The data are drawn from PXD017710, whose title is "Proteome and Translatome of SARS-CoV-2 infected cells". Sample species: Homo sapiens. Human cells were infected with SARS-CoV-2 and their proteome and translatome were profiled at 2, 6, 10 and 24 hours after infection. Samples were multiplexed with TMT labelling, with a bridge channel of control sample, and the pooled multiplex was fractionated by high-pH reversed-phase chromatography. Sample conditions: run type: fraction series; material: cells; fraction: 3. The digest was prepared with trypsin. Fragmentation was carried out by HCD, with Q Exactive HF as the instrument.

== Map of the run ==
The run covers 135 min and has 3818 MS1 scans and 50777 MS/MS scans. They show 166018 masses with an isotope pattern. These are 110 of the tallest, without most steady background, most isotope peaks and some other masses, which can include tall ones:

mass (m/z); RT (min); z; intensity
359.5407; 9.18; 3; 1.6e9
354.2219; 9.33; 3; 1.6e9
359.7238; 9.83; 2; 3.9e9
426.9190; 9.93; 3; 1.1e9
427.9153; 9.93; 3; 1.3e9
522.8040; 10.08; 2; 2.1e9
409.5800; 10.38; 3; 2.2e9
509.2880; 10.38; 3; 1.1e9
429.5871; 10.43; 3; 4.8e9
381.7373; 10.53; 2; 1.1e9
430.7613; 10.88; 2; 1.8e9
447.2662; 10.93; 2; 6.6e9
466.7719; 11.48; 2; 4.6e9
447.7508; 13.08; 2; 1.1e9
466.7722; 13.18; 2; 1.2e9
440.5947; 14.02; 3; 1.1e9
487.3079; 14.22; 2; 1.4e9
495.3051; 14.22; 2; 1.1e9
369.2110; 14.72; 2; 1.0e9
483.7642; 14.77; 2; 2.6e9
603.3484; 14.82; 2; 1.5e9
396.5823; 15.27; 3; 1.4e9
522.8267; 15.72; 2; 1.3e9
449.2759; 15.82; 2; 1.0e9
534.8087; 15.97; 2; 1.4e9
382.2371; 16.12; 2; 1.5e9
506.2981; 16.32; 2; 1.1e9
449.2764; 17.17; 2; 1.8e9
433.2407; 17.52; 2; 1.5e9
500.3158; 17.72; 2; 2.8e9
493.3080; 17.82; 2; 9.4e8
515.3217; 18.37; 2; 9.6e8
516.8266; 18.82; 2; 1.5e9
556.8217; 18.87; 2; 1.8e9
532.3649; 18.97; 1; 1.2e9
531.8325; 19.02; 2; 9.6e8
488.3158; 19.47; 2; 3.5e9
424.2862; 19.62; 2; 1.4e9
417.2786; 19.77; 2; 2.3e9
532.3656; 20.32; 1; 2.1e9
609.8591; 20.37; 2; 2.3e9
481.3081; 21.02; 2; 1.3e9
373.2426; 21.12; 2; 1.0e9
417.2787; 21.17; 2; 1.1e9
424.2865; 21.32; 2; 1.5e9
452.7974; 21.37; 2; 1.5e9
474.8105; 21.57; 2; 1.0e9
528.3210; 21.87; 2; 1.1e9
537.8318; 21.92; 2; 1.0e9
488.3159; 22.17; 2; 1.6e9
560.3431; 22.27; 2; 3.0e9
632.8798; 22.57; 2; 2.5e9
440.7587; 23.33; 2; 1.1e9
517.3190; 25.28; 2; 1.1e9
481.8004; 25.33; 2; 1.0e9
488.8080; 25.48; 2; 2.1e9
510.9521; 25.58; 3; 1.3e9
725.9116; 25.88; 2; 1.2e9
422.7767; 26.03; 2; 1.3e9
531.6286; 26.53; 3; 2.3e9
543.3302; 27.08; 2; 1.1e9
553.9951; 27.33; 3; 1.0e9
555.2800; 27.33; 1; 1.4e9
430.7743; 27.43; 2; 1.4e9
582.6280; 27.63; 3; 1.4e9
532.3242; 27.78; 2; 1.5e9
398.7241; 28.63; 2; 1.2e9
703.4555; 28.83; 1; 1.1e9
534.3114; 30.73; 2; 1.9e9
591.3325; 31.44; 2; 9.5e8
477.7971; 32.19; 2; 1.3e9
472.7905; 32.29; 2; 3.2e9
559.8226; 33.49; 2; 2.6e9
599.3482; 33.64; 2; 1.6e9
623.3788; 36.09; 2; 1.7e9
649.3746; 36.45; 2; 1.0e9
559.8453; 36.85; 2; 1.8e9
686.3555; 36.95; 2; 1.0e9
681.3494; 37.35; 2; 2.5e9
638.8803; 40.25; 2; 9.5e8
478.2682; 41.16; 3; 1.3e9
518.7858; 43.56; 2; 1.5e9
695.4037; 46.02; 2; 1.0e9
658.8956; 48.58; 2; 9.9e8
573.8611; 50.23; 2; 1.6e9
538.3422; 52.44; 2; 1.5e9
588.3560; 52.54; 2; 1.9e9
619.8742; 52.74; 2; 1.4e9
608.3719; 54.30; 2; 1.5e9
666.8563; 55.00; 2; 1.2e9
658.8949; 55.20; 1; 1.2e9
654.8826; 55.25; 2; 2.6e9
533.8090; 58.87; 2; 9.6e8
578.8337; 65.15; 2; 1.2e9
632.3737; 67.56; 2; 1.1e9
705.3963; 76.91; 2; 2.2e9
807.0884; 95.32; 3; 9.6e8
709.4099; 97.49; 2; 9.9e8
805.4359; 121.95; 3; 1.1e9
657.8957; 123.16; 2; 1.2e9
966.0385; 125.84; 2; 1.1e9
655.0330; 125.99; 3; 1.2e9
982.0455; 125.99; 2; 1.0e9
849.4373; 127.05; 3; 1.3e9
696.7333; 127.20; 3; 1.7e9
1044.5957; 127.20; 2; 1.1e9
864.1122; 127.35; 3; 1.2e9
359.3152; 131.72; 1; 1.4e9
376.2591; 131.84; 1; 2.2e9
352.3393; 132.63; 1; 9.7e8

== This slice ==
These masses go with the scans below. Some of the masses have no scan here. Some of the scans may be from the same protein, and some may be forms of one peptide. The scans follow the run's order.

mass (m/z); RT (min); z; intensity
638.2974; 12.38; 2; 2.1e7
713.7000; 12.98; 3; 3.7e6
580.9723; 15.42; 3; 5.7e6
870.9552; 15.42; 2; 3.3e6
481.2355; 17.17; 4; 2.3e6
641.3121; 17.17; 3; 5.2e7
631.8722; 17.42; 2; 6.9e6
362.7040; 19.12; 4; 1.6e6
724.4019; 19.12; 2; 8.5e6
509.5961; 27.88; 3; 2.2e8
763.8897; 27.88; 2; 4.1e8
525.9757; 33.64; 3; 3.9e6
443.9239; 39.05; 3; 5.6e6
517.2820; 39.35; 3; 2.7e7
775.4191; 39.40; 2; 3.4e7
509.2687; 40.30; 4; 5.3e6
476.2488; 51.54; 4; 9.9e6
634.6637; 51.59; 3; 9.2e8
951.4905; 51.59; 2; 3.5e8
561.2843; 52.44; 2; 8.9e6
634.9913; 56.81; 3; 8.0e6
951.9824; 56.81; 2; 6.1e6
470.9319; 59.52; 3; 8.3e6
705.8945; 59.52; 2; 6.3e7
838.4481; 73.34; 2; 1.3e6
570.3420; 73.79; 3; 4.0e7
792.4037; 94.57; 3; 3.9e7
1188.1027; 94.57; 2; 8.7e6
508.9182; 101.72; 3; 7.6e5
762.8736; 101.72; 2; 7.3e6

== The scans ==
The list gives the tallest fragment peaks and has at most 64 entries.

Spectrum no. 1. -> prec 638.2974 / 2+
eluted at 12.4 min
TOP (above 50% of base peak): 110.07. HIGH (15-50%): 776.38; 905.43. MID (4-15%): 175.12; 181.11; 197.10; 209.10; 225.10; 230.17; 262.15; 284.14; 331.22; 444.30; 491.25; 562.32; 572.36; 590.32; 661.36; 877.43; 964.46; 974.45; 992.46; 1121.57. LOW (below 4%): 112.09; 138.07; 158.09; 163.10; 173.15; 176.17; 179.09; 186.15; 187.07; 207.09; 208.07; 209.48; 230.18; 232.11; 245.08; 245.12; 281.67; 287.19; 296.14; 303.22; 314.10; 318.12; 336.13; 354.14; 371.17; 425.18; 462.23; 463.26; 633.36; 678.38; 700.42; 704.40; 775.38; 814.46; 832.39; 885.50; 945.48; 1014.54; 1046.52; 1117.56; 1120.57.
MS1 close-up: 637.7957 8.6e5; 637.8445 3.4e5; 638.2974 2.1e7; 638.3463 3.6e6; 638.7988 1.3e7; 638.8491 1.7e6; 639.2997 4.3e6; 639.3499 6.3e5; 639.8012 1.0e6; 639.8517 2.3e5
Peak identities:
284.14: y3
371.17: y4
331.22: b1
491.25: b2
590.32: b3
661.36: b4
776.38: b5
905.43: b6
992.46: b7
974.45: b7-H2O
303.22: a1
463.26: a2
562.32: a3
633.36: a4
877.43: a6
964.46: a7
181.11: int HA-CO
187.07: int AD
197.10: int SH-CO
207.09: int SH-H2O
209.10: int HA
225.10: int SH
245.08: int DE
296.14: int SHA
336.13: int ESH-H2O
354.14: int ESH
425.18: int ESHA
110.07: imm(H)
230.17: tag ion
Peptide candidates:
1. (tmt)-TC(cam)VADESHAG [confident, 99%]

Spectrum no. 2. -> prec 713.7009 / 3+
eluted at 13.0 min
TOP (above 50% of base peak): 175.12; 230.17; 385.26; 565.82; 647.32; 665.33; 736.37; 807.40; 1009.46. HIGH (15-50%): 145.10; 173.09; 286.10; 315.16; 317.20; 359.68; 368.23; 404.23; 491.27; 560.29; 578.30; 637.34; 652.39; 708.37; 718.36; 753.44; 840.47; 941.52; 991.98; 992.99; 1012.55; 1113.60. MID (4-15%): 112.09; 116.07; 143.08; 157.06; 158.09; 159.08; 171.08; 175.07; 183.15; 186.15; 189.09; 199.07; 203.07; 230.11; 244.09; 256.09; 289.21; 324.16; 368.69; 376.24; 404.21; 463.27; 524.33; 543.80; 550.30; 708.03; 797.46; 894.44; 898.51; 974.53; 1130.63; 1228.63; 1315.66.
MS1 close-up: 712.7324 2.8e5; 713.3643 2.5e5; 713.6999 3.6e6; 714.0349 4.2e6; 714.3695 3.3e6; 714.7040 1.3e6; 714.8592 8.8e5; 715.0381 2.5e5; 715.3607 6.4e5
Peak identities:
175.12: y1
385.26: y3
1130.63: y10
565.82: y10 2+
317.20: b1
404.23: b2
491.27: b3
578.30: b4
665.33: b5
736.37: b6
807.40: b7
894.44: b8
1009.46: b9
158.09: y1-NH3
368.23: y3-NH3
524.33: y4-NH3
652.39: y5-NH3
753.44: y6-NH3
840.47: y7-NH3
941.52: y8-NH3
1012.55: y9-NH3
1113.60: y10-NH3
1228.63: y11-NH3
1315.66: y12-NH3
560.29: b4-H2O
647.32: b5-H2O
718.36: b6-H2O
289.21: a1
376.24: a2
463.27: a3
550.30: a4
637.34: a5
708.37: a6
708.03: parent-NH3 3+
143.08: int AA
145.10: int TA-CO
157.06: int SS-H2O
159.08: int SA
171.08: int TS-H2O
173.09: int TA
175.07: int SS
189.09: int TS
203.07: int SD
230.11: int TQ
112.09: imm(R-NH3)
230.17: tag ion
Peptide candidates:
1. (tmt)-SSSSSAASDTATSTQRPLR [confident, 99%]

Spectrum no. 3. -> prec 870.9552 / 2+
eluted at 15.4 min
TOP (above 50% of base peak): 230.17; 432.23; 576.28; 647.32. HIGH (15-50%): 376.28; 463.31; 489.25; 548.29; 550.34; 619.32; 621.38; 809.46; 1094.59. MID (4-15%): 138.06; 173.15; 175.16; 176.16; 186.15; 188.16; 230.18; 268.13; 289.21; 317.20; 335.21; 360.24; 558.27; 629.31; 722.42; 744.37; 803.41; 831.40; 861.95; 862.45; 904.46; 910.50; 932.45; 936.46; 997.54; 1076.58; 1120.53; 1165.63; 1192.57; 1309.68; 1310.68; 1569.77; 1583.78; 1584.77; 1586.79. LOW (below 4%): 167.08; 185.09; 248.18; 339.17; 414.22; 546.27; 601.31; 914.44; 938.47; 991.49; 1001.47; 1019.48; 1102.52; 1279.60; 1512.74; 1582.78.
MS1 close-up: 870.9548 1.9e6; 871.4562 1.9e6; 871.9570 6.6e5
Peak identities:
376.28: y1
463.31: y2
550.34: y3
621.38: y4
722.42: y5
809.46: y6
910.50: y7
997.54: y8
1094.59: y9
1165.63: y10
1309.68: y12
317.20: b1
432.23: b2
489.25: b3
576.28: b4
647.32: b5
744.37: b6
831.40: b7
932.45: b8
1019.48: b9
1120.53: b10
1076.58: y9-H2O
414.22: b2-H2O
558.27: b4-H2O
629.31: b5-H2O
914.44: b8-H2O
1001.47: b9-H2O
1102.52: b10-H2O
289.21: a1
548.29: a4
619.32: a5
803.41: a7
904.46: a8
991.49: a9
861.95: parent-H2O 2+
167.08: int PS-H2O
185.09: int PS
230.17: tag ion
862.45: parent-H2O 2+ iso1
1310.68: y12 iso1
Peptide candidates:
1. (tmt)-SDGSAPSTSTASSK(tmt) [confident, 99%]

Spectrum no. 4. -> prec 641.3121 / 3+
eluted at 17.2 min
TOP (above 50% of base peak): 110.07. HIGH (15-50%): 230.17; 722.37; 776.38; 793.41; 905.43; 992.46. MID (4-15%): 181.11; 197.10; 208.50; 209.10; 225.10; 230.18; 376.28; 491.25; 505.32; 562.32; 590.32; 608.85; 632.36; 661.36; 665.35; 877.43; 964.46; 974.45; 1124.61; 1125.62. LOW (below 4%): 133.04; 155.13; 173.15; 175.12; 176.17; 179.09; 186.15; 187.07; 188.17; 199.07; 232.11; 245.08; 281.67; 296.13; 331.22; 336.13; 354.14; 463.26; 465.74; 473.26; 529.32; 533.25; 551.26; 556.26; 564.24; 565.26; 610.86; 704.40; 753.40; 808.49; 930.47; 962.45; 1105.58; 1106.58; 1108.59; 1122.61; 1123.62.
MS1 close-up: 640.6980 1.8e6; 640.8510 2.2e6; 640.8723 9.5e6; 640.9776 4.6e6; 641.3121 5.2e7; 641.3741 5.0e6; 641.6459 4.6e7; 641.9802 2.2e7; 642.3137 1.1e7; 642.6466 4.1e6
Relative to scan 1, this peptide measures about 646.33 Da heavier. Shared peaks include that scan's b1, b2, b3, b4, b5, b6 and b7. Shifted by that mass: scan 1's y3 to 930.47 (y6 here).
Peak identities:
376.28: y1
505.32: y2
665.35: y3
722.37: y4
793.41: y5
930.47: y6
465.74: y6 2+
331.22: b1
491.25: b2
590.32: b3
661.36: b4
776.38: b5
905.43: b6
992.46: b7
565.26: b8 2+
974.45: b7-H2O
556.26: b8-H2O 2+
463.26: a2
562.32: a3
877.43: a6
964.46: a7
181.11: int HA-CO
187.07: int AD
197.10: int SH-CO
209.10: int HA
225.10: int SH
245.08: int DE
296.13: int SHA
336.13: int ESH-H2O
354.14: int ESH
110.07: imm(H)
133.04: imm(C(cam))
230.17: tag ion
Peptide candidates:
1. (tmt)-TC(cam)VADESHAGC(cam)EK(tmt) [confident, 99%]

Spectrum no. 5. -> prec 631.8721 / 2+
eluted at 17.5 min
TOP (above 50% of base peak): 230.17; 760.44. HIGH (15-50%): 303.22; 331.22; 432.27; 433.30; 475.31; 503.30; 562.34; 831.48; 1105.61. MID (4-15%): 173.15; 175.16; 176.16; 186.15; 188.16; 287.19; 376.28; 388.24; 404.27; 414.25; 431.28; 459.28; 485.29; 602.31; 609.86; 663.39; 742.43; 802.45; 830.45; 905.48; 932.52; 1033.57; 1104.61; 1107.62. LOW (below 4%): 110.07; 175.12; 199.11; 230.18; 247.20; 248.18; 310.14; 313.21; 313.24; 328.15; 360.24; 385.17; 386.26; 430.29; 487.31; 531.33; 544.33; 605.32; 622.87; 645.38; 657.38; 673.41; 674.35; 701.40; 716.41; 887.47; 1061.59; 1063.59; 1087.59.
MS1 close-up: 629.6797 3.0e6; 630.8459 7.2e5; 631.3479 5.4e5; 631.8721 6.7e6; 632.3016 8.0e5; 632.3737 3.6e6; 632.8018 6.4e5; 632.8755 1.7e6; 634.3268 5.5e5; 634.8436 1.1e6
Peak identities:
376.28: y1
433.30: y2
562.34: y3
663.39: y4
760.44: y5
831.48: y6
932.52: y7
331.22: b1
432.27: b2
503.30: b3
701.40: b5
830.45: b6
887.47: b7
544.33: y3-H2O
645.38: y4-H2O
742.43: y5-H2O
414.25: b2-H2O
485.29: b3-H2O
303.22: a1
404.27: a2
475.31: a3
673.41: a5
802.45: a6
622.87: parent-H2O 2+
199.11: int PT
310.14: int PTE-H2O
328.15: int PTE
385.17: int PTEG
230.17: tag ion
Peptide candidates:
1. (tmt)-TTAPTEGK(tmt) [confident, 99%]

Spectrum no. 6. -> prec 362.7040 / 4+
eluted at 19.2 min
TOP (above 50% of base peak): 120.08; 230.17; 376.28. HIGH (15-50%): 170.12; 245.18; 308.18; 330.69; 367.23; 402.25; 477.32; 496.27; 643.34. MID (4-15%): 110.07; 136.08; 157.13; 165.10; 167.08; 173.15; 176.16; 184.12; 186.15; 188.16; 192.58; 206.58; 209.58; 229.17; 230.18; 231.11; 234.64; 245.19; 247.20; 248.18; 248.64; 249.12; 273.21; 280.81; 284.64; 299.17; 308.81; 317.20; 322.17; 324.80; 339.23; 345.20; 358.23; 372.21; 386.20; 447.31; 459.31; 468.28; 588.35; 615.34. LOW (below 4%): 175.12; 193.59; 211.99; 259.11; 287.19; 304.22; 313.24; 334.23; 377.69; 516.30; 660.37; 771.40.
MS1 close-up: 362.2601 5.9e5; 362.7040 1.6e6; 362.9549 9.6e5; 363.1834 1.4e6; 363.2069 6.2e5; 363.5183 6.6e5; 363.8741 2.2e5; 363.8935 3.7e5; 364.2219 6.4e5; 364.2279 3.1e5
Peak identities:
376.28: y1
477.32: y2
367.23: b1
184.12: b1 2+
496.27: b2
248.64: b2 2+
643.34: b3
322.17: b3 2+
771.40: b4
386.20: b4 2+
459.31: y2-H2O
588.35: y3-H2O
377.69: b4-NH3 2+
339.23: a1
468.28: a2
615.34: a3
110.07: imm(H)
120.08: imm(F)
230.17: tag ion
Peptide candidates:
1. (tmt)-HEFQAETK(tmt) [confident, 99%]

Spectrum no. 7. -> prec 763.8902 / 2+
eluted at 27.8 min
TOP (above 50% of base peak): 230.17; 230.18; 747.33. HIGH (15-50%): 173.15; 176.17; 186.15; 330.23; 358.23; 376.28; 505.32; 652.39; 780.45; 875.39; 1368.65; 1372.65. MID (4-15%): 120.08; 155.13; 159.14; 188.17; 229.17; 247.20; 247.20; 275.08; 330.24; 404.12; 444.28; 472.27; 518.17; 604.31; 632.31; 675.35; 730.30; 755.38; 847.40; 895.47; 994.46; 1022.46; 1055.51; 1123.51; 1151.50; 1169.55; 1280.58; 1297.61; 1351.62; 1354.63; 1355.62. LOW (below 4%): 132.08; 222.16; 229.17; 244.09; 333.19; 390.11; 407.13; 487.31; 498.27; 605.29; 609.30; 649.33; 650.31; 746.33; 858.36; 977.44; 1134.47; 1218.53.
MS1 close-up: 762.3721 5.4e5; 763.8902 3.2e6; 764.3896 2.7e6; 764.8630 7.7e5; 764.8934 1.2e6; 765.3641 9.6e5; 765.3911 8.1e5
Peak identities:
376.28: y1
505.32: y2
652.39: y3
780.45: y4
895.47: y5
1055.51: y6
1169.55: y7
358.23: b1
472.27: b2
632.31: b3
747.33: b4
875.39: b5
1022.46: b6
1151.50: b7
487.31: y2-H2O
730.30: b4-NH3
858.36: b5-NH3
1134.47: b7-NH3
330.23: a1
444.28: a2
604.31: a3
847.40: a5
994.46: a6
1123.51: a7
755.38: parent-NH3 2+
244.09: int DQ
275.08: int NC(cam)
390.11: int NC(cam)D
404.12: int C(cam)DQ
518.17: int NC(cam)DQ
120.08: imm(F)
230.17: tag ion
Peptide candidates:
1. (tmt)-QNC(cam)DQFEK(tmt) [confident, 99%]

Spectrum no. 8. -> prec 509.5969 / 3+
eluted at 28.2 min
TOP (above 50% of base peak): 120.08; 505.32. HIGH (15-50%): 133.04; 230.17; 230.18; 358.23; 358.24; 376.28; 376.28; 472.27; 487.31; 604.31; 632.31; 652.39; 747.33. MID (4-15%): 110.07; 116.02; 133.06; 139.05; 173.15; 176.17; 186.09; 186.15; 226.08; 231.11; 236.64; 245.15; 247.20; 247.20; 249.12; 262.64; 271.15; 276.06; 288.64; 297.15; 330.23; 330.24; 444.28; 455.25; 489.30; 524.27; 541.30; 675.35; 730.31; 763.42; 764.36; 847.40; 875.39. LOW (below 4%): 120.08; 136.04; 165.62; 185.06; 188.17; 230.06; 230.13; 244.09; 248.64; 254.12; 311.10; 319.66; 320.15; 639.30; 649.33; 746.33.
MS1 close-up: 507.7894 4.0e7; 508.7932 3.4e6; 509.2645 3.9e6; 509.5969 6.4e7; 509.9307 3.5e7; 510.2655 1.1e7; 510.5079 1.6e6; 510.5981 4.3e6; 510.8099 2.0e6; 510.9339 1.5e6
The same neutral mass as scan 7, at another charge and at about the same time. Shared peaks include scan 7's b1, b2, b3, b4, b5, y1, y2 and y3.
Peak identities:
376.28: y1
505.32: y2
652.39: y3
358.23: b1
472.27: b2
632.31: b3
747.33: b4
875.39: b5
487.31: y2-H2O
763.42: y4-NH3
455.25: b2-NH3
730.31: b4-NH3
330.23: a1
444.28: a2
604.31: a3
847.40: a5
244.09: int DQ
276.06: int C(cam)D
120.08: imm(F)
133.04: imm(C(cam))
230.17: tag ion
Peptide candidates:
1. (tmt)-QNC(cam)DQFEK(tmt) [confident, 99%]

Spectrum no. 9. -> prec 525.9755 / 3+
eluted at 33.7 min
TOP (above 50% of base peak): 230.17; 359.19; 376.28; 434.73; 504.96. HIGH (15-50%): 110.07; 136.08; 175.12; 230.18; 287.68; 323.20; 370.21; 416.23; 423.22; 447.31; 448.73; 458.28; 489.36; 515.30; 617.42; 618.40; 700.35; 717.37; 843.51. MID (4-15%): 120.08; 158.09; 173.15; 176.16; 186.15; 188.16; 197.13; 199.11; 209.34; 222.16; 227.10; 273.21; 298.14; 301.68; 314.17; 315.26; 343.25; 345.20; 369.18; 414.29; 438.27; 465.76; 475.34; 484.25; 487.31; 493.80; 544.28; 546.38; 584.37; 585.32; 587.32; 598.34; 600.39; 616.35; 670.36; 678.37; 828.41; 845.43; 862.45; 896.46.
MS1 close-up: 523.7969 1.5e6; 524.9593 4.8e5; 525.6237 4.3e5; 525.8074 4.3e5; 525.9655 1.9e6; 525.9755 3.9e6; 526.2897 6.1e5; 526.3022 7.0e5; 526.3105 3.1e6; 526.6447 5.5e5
Peak identities:
376.28: y1
489.36: y2
618.40: y3
301.68: b3 2+
717.37: b4
359.19: b4 2+
845.43: b5
423.22: b5 2+
544.28: b7 2+
600.39: y3-H2O
585.32: b3-NH3
700.35: b4-NH3
828.41: b5-NH3
230.17: tag ion
Peptide candidates:
1. (tmt)-RSEDQIELK(tmt) [confident, 99%]

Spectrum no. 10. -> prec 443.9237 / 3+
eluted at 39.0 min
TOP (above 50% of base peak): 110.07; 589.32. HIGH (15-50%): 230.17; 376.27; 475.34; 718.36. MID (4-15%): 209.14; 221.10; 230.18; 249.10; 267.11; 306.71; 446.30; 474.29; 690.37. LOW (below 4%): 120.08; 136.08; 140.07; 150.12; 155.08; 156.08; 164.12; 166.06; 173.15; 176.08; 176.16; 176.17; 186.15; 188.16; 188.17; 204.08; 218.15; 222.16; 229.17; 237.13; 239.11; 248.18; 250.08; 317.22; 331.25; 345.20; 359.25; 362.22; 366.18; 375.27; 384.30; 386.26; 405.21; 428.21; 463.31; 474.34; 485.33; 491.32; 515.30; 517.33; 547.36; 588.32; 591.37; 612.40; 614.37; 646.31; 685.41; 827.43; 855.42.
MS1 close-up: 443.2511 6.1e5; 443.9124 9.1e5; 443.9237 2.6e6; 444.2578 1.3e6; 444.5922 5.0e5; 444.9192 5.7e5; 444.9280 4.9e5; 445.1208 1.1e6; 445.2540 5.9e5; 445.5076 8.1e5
Peak identities:
376.27: y1
475.34: y2
612.40: y3
306.71: y3 2+
474.29: b2
589.32: b3
718.36: b4
855.42: b5
428.21: b5 2+
359.25: y1-NH3
362.22: y4-H2O 2+
446.30: a2
690.37: a4
827.43: a5
209.14: int HV-CO
237.13: int HV
239.11: int EH-CO
249.10: int EH-H2O
267.11: int EH
366.18: int EHV
110.07: imm(H)
120.08: imm(F)
230.17: tag ion
Peptide candidates:
1. (tmt)-PFDEHVK(tmt) [probable, 95%]

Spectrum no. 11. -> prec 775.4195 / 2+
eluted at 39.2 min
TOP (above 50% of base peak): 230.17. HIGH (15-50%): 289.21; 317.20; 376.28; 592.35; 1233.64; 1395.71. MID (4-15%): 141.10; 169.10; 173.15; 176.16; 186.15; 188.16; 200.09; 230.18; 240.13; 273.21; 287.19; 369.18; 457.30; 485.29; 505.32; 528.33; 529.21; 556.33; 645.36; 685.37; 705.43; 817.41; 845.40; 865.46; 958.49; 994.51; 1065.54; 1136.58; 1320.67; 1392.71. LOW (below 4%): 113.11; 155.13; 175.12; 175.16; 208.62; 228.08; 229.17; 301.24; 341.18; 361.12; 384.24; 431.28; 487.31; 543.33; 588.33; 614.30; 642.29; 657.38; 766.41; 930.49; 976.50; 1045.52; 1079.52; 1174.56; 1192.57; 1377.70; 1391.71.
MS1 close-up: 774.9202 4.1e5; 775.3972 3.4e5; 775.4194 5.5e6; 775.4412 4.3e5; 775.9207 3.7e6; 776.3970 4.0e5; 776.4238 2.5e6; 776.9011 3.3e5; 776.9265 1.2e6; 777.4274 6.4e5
Peak identities:
376.28: y1
505.32: y2
592.35: y3
705.43: y4
865.46: y5
994.51: y6
1065.54: y7
1136.58: y8
1233.64: y9
317.20: b1
485.29: b3
556.33: b4
685.37: b5
845.40: b6
958.49: b7
1045.52: b8
1174.56: b9
487.31: y2-H2O
976.50: y6-H2O
289.21: a1
457.30: a3
528.33: a4
657.38: a5
817.41: a6
930.49: a7
766.41: parent-H2O 2+
141.10: int PA-CO
169.10: int PA
240.13: int PAA
361.12: int AEC(cam)
369.18: int PAAE
529.21: int PAAEC(cam)
642.29: int PAAEC(cam)L
230.17: tag ion
Peptide candidates:
1. (tmt)-SPAAEC(cam)LSEK(tmt) [confident, 99%]

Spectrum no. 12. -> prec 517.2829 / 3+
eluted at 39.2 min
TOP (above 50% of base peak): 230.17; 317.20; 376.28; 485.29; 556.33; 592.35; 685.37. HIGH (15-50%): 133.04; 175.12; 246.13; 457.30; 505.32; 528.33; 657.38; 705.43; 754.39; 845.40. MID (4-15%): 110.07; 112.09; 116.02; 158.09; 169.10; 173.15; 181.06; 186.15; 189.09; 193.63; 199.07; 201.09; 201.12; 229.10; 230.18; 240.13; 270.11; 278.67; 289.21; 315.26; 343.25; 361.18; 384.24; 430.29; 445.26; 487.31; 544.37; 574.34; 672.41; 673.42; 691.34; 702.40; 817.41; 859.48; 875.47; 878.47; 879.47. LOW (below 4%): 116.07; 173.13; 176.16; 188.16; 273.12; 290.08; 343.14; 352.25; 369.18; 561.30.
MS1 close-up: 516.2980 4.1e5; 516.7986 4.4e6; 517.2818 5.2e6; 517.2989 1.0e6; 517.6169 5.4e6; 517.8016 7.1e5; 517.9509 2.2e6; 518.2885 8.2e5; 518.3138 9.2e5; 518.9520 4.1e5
Same neutral mass as scan 11, in a different charge state and at about the same time. The peaks in common include scan 11's b3, b4, b5, b6, y1, y2, y3 and y4.
Peak identities:
376.28: y1
505.32: y2
592.35: y3
705.43: y4
317.20: b1
485.29: b3
556.33: b4
685.37: b5
845.40: b6
487.31: y2-H2O
574.34: y3-H2O
289.21: a1
457.30: a3
528.33: a4
657.38: a5
817.41: a6
169.10: int PA
173.13: int LS-CO
201.09: int AE
201.12: int LS
240.13: int PAA
290.08: int EC(cam)
369.18: int PAAE
133.04: imm(C(cam))
230.17: tag ion
Peptide candidates:
1. (tmt)-SPAAEC(cam)LSEK(tmt) [confident, 99%]

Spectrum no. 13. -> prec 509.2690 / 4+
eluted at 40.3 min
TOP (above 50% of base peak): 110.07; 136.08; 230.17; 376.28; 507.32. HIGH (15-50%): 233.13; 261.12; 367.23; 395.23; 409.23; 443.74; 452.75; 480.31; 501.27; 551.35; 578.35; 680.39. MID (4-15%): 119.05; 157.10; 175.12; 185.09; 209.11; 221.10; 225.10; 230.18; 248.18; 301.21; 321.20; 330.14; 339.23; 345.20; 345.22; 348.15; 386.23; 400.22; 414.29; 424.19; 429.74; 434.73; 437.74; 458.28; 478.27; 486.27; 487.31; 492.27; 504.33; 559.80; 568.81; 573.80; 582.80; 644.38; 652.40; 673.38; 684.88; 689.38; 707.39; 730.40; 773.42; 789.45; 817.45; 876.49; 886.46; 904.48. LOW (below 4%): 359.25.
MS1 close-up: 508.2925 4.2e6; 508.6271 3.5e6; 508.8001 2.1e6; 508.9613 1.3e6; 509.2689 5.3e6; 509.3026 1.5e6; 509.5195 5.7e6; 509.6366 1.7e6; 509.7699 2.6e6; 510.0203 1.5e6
Peak identities:
376.28: y1
507.32: y2
578.35: y3
707.39: y4
367.23: b1
480.31: b2
551.35: b3
680.39: b4
817.45: b5
409.23: b5 2+
904.48: b6
452.75: b6 2+
501.27: b7 2+
582.80: b8 2+
359.25: y1-NH3
689.38: y4-H2O
345.20: y4-H2O 2+
400.22: b5-H2O 2+
886.46: b6-H2O
443.74: b6-H2O 2+
492.27: b7-H2O 2+
573.80: b8-H2O 2+
339.23: a1
652.40: a4
789.45: a5
876.49: a6
157.10: int SP-CO
185.09: int SP
225.10: int HS
233.13: int PY-CO
261.12: int PY
330.14: int SPY-H2O
348.15: int SPY
424.19: int PYY
110.07: imm(H)
136.08: imm(Y)
230.17: tag ion
Peptide candidates:
1. (tmt)-HLAEHSPYYEAMK(tmt) [confident, 99%]

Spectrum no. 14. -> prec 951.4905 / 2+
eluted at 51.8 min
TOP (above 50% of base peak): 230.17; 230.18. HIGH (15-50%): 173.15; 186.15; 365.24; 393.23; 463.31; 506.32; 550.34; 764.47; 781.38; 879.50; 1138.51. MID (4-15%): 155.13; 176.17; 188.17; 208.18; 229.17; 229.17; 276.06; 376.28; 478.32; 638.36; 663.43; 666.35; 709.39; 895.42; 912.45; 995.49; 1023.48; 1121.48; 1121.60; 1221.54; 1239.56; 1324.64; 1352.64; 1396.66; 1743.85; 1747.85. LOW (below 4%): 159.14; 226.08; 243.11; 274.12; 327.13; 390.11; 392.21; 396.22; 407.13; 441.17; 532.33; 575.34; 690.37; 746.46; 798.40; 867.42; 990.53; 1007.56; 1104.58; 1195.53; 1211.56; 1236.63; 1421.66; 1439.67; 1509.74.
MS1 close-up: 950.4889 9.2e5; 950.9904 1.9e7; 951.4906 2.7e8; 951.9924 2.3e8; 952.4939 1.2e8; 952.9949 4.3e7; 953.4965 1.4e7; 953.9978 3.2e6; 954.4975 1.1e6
Peak identities:
376.28: y1
463.31: y2
550.34: y3
663.43: y4
764.47: y5
879.50: y6
1007.56: y7
1121.60: y8
1236.63: y9
1396.66: y10
1509.74: y11
393.23: b1
506.32: b2
666.35: b3
781.38: b4
895.42: b5
1023.48: b6
1138.51: b7
1239.56: b8
1352.64: b9
1439.67: b10
532.33: y3-H2O
746.46: y5-H2O
990.53: y7-NH3
1104.58: y8-NH3
1121.48: b7-NH3
1221.54: b8-H2O
1421.66: b10-H2O
365.24: a1
478.32: a2
638.36: a3
867.42: a5
995.49: a6
1211.56: a8
1324.64: a9
243.11: int NQ
274.12: int IC(cam)
276.06: int C(cam)D
390.11: int C(cam)DN
230.17: tag ion
Peptide candidates:
1. (tmt)-YIC(cam)DNQDTISSK(tmt) [confident, 99%]

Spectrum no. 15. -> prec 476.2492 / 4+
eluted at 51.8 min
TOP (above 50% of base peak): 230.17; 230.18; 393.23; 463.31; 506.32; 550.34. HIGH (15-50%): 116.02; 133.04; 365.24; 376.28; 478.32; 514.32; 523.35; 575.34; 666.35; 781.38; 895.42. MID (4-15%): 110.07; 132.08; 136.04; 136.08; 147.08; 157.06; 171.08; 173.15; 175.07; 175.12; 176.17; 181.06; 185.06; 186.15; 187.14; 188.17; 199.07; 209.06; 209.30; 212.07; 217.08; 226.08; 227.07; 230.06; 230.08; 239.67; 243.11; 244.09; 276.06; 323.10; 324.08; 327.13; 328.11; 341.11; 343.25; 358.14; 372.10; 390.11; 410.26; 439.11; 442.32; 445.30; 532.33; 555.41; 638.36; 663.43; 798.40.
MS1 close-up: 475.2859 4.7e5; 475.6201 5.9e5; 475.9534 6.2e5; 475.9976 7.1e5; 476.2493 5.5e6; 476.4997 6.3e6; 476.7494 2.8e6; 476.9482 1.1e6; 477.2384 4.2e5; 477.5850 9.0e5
Same neutral mass as scan 14, in a different charge state and at about the same time. Recurring here: that scan's b2, b3, b4, b5, y1, y2, y3 and y4.
Peak identities:
376.28: y1
463.31: y2
550.34: y3
663.43: y4
393.23: b1
506.32: b2
666.35: b3
781.38: b4
895.42: b5
445.30: y2-H2O
532.33: y3-H2O
365.24: a1
478.32: a2
638.36: a3
147.08: int SS-CO
157.06: int SS-H2O
175.07: int SS
199.07: int DT-H2O
217.08: int DT
230.08: int DN
243.11: int NQ
244.09: int QD
276.06: int C(cam)D
358.14: int DNQ
390.11: int C(cam)DN
133.04: imm(C(cam))
136.08: imm(Y)
230.17: tag ion
Peptide candidates:
1. (tmt)-YIC(cam)DNQDTISSK(tmt) [confident, 99%]

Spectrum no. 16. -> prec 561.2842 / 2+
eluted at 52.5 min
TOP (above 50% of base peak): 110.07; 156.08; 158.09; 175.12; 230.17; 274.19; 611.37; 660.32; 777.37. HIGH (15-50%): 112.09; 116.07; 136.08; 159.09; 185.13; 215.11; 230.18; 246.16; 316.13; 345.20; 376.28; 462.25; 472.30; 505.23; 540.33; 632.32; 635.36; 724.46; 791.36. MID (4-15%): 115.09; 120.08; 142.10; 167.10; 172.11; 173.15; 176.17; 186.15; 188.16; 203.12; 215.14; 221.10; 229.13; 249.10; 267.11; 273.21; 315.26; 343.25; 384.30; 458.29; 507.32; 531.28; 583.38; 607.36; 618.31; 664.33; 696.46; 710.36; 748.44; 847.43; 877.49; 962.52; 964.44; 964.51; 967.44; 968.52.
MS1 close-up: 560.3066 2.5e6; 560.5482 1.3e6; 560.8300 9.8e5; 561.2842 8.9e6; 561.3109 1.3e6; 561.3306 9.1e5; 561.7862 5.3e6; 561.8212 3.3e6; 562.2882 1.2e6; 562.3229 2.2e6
Peak identities:
175.12: y1
462.25: y4
777.37: y6
345.20: b1
531.28: b2
660.32: b3
791.36: b4
158.09: y1-NH3
215.11: y2-NH3
632.32: a3
112.09: imm(R-NH3)
159.09: imm(W)
230.17: tag ion
Peptide candidates:
1. (tmt)-DWEMVGR [confident, 99%]

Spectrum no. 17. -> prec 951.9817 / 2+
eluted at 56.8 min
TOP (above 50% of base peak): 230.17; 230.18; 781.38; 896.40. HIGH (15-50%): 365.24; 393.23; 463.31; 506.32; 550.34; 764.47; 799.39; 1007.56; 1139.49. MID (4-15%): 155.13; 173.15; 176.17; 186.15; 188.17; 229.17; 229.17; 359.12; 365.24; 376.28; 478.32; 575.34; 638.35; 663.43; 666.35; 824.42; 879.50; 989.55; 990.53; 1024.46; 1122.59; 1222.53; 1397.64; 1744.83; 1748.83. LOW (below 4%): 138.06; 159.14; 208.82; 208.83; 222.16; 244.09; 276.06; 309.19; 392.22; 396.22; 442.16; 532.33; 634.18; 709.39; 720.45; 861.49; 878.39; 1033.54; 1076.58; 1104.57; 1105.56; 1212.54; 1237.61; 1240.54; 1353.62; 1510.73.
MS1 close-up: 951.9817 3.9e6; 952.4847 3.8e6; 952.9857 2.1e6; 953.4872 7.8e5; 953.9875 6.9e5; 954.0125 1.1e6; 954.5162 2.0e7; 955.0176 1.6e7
Relative to scan 15, this peptide measures about 0.98 Da heavier. Recurring here: scan 15's b1, b2, b3, b4, y1, y2, y3 and y4. Moved by the same mass: scan 15's b5 to 896.40.
Peak identities:
376.28: y1
463.31: y2
550.34: y3
663.43: y4
764.47: y5
879.50: y6
1007.56: y7
1122.59: y8
1237.61: y9
1397.64: y10
1510.73: y11
393.23: b1
506.32: b2
666.35: b3
781.38: b4
896.40: b5
1024.46: b6
1139.49: b7
1240.54: b8
1353.62: b9
532.33: y3-H2O
861.49: y6-H2O
989.55: y7-H2O
990.53: y7-NH3
1104.57: y8-H2O
1105.56: y8-NH3
878.39: b5-H2O
1222.53: b8-H2O
365.24: a1
478.32: a2
638.35: a3
1212.54: a8
244.09: int N(deam)Q
276.06: int C(cam)D
359.12: int DN(deam)Q
230.17: tag ion
Peptide candidates:
1. (tmt)-YIC(cam)DN(deam)QDTISSK(tmt) [confident, 99%]

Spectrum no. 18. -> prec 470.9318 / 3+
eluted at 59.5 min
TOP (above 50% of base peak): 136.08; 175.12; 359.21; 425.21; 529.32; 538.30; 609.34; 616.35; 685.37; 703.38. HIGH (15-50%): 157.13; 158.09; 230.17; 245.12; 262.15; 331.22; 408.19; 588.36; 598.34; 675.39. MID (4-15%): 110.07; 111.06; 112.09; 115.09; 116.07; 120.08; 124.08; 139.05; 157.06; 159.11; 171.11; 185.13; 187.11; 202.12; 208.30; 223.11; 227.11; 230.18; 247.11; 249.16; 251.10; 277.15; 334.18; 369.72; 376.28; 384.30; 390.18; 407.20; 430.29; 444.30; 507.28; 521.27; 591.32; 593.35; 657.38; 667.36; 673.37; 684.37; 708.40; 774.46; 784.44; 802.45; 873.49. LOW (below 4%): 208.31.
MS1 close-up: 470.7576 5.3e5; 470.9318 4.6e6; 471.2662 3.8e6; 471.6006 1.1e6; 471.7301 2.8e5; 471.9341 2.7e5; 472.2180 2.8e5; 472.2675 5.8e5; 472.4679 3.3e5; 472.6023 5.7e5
Peak identities:
175.12: y1
262.15: y2
425.21: y3
538.30: y4
609.34: y5
708.40: y6
359.21: b1
529.32: b3
616.35: b4
703.38: b5
802.45: b6
873.49: b7
158.09: y1-NH3
245.12: y2-NH3
407.20: y3-H2O
408.19: y3-NH3
521.27: y4-NH3
591.32: y5-H2O
598.34: b4-H2O
685.37: b5-H2O
784.44: b6-H2O
331.22: a1
444.30: a2
588.36: a4
675.39: a5
774.46: a6
157.13: int AL-CO
159.11: int SV-CO
171.11: int LG
185.13: int AL
187.11: int SV
223.11: int YS-CO
249.16: int LY-CO
251.10: int YS
277.15: int LY
112.09: imm(R-NH3)
136.08: imm(Y)
230.17: tag ion
Peptide candidates:
1. (tmt)-ELGSSVALYSR [confident, 99%]

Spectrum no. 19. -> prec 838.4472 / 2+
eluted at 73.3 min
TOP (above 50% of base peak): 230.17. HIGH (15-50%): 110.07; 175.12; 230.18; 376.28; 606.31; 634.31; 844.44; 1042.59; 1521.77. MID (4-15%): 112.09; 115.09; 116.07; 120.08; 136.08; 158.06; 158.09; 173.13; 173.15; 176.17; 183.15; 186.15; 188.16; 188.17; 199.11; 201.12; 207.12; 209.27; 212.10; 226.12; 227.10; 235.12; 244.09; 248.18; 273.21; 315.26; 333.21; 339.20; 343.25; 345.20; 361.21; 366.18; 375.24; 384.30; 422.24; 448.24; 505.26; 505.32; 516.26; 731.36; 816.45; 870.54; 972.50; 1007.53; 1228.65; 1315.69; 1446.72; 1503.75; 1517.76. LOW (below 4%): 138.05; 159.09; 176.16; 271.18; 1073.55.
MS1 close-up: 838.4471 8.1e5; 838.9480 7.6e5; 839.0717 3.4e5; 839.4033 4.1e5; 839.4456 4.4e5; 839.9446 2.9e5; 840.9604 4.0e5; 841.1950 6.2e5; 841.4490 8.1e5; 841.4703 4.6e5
Peak identities:
175.12: y1
375.24: y3
1042.59: y9
1228.65: y11
1315.69: y12
361.21: b1
448.24: b2
505.26: b3
634.31: b4
731.36: b5
844.44: b6
972.50: b7
1073.55: b8
158.09: y1-NH3
271.18: y2-NH3
606.31: y11-NH3 2+
333.21: a1
816.45: a6
339.20: int PIQ
112.09: imm(R-NH3)
230.17: tag ion
Peptide candidates:
1. (tmt)-MSGEPIQTVESIR [confident, 99%]

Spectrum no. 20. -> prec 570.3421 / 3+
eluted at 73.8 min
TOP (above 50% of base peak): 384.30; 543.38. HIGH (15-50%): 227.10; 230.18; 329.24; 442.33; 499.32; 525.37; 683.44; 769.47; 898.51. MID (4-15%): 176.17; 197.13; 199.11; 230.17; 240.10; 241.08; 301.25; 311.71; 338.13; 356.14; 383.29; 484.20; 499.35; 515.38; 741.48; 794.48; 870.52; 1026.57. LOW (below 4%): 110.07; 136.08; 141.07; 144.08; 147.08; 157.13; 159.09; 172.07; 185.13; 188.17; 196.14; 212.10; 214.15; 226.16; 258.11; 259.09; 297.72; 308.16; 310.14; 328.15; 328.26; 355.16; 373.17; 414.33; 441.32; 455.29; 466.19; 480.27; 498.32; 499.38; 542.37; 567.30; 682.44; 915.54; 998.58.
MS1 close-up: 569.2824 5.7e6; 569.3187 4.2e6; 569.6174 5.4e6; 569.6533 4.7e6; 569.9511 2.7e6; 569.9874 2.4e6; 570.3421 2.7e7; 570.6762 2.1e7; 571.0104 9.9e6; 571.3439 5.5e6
Peak identities: -
Peptide candidates: no reliable match

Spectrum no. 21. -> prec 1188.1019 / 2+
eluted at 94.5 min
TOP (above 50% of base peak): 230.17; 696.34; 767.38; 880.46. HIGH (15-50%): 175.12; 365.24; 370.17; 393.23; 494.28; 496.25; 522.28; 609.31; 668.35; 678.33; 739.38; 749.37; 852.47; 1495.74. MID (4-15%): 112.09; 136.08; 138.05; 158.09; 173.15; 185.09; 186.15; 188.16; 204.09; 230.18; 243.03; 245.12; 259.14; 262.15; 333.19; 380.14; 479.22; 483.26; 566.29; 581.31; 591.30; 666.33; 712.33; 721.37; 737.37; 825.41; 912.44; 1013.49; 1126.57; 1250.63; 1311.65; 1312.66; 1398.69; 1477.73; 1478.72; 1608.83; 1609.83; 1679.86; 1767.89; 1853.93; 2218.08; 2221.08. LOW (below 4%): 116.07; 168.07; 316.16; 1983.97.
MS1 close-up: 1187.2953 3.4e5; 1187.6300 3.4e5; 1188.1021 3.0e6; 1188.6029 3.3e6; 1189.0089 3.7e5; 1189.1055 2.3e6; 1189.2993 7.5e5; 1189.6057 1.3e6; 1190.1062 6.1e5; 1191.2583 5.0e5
Peak identities:
175.12: y1
262.15: y2
333.19: y3
496.25: y4
712.33: y6
825.41: y7
912.44: y8
1013.49: y9
1126.57: y10
1311.65: y12
1398.69: y13
1495.74: y14
1608.83: y15
1679.86: y16
1853.93: y18
393.23: b1
522.28: b2
609.31: b3
696.34: b4
767.38: b5
880.46: b6
158.09: y1-NH3
245.12: y2-NH3
316.16: y3-NH3
479.22: y4-NH3
1477.73: y14-H2O
1478.72: y14-NH3
591.30: b3-H2O
678.33: b4-H2O
749.37: b5-H2O
365.24: a1
494.28: a2
581.31: a3
668.35: a4
739.38: a5
852.47: a6
185.09: int PS
370.17: int PSGQ
380.14: int SEY
483.26: int PSGQL
112.09: imm(R-NH3)
136.08: imm(Y)
230.17: tag ion
1312.66: y12 iso1
1609.83: y15 iso1
Peptide candidates:
1. (tmt)-YESSALPSGQLTSLSEYASR [confident, 99%]

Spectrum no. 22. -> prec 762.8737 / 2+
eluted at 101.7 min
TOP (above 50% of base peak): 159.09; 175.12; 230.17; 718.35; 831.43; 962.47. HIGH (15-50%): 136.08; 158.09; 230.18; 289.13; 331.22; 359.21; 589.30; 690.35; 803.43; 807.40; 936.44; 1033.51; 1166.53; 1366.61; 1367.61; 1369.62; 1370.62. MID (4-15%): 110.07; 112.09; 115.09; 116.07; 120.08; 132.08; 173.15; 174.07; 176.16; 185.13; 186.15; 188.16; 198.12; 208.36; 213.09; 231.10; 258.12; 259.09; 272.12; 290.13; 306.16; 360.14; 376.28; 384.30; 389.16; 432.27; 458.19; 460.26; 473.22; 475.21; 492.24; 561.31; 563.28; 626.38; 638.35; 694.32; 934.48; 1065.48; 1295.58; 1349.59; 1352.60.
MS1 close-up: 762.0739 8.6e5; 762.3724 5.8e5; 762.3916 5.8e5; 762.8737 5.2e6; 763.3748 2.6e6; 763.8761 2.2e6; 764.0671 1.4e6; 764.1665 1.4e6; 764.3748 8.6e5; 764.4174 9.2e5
Peak identities:
175.12: y1
306.16: y2
492.24: y3
563.28: y4
694.32: y5
807.40: y6
936.44: y7
1065.48: y8
1166.53: y9
359.21: b1
460.26: b2
589.30: b3
718.35: b4
831.43: b5
962.47: b6
1033.51: b7
158.09: y1-NH3
289.13: y2-NH3
475.21: y3-NH3
331.22: a1
432.27: a2
561.31: a3
690.35: a4
803.43: a5
934.48: a6
213.09: int TE-H2O
231.10: int TE
258.12: int AW
259.09: int EE
360.14: int TEE
389.16: int MAW
473.22: int TEEL
112.09: imm(R-NH3)
159.09: imm(W)
230.17: tag ion
Peptide candidates:
1. (tmt)-ETEELMAWMR [confident, 99%]

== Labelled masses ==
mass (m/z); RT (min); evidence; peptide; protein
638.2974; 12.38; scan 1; (tmt)-TC(cam)VADESHAG; ALB of Bos taurus, a contaminant
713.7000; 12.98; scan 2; (tmt)-SSSSSAASDTATSTQRPLR; RBM15
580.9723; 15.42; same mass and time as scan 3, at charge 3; (tmt)-SDGSAPSTSTASSK(tmt); RBM15
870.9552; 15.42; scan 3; (tmt)-SDGSAPSTSTASSK(tmt); RBM15
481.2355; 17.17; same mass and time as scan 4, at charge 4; (tmt)-TC(cam)VADESHAGC(cam)EK(tmt); ALB of Bos taurus, a contaminant
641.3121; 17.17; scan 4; (tmt)-TC(cam)VADESHAGC(cam)EK(tmt); ALB of Bos taurus, a contaminant
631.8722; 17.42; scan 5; (tmt)-TTAPTEGK(tmt); RBM15
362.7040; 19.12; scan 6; (tmt)-HEFQAETK(tmt); TRAP1
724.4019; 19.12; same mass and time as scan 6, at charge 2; (tmt)-HEFQAETK(tmt); TRAP1
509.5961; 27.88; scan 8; (tmt)-QNC(cam)DQFEK(tmt); ALB of Bos taurus, a contaminant
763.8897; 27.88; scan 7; (tmt)-QNC(cam)DQFEK(tmt); ALB of Bos taurus, a contaminant
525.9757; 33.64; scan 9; (tmt)-RSEDQIELK(tmt); RPRD2
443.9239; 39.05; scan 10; (tmt)-PFDEHVK(tmt); ALB of Bos taurus, a contaminant
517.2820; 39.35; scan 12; (tmt)-SPAAEC(cam)LSEK(tmt); TRAP1
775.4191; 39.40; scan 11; (tmt)-SPAAEC(cam)LSEK(tmt); TRAP1
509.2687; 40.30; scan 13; (tmt)-HLAEHSPYYEAMK(tmt); TRAP1
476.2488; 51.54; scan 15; (tmt)-YIC(cam)DNQDTISSK(tmt); ALB of Bos taurus, a contaminant
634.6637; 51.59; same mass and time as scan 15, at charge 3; (tmt)-YIC(cam)DNQDTISSK(tmt); ALB of Bos taurus, a contaminant
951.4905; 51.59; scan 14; (tmt)-YIC(cam)DNQDTISSK(tmt); ALB of Bos taurus, a contaminant
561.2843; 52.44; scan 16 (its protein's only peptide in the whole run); (tmt)-DWEMVGR; GALNS (rests on one peptide)
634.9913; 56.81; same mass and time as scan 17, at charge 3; (tmt)-YIC(cam)DN(deam)QDTISSK(tmt); ALB of Bos taurus, a contaminant
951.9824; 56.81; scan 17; (tmt)-YIC(cam)DN(deam)QDTISSK(tmt); ALB of Bos taurus, a contaminant
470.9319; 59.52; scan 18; (tmt)-ELGSSVALYSR; TRAP1
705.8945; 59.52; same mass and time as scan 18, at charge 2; (tmt)-ELGSSVALYSR; TRAP1
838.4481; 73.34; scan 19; (tmt)-MSGEPIQTVESIR; RPRD2
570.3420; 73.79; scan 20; unknown; -
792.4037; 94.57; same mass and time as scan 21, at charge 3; (tmt)-YESSALPSGQLTSLSEYASR; TRAP1
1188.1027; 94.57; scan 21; (tmt)-YESSALPSGQLTSLSEYASR; TRAP1
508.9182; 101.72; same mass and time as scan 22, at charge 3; (tmt)-ETEELMAWMR; TRAP1
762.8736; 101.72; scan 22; (tmt)-ETEELMAWMR; TRAP1

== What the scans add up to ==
- Scans 1, 4, 7, 8, 10, 14, 15 and 17: 5 peptides of Albumin (ALB, P02769, Bos taurus), a common contaminant. These scans cover residues 59-65, 76-88, 286-297 and 413-420 of its 607 residues.
- Scans 2, 3 and 5: 3 peptides of RNA-binding protein 15 (RBM15, Q96T37). These scans cover residues 733-740, 749-762 and 871-889 of its 977 residues.
- Scans 6, 11, 12, 13, 18, 21 and 22: 6 peptides of Heat shock protein 75 kDa, mitochondrial (TRAP1, Q12931). These scans cover residues 88-95, 358-368, 470-489, 506-518 and 568-587 of its 704 residues.
- Scans 9 and 19: 2 peptides of Regulation of nuclear pre-mRNA domain-containing protein 2 (RPRD2, Q5VT52). These scans cover residues 202-210 and 1098-1110 of its 1461 residues.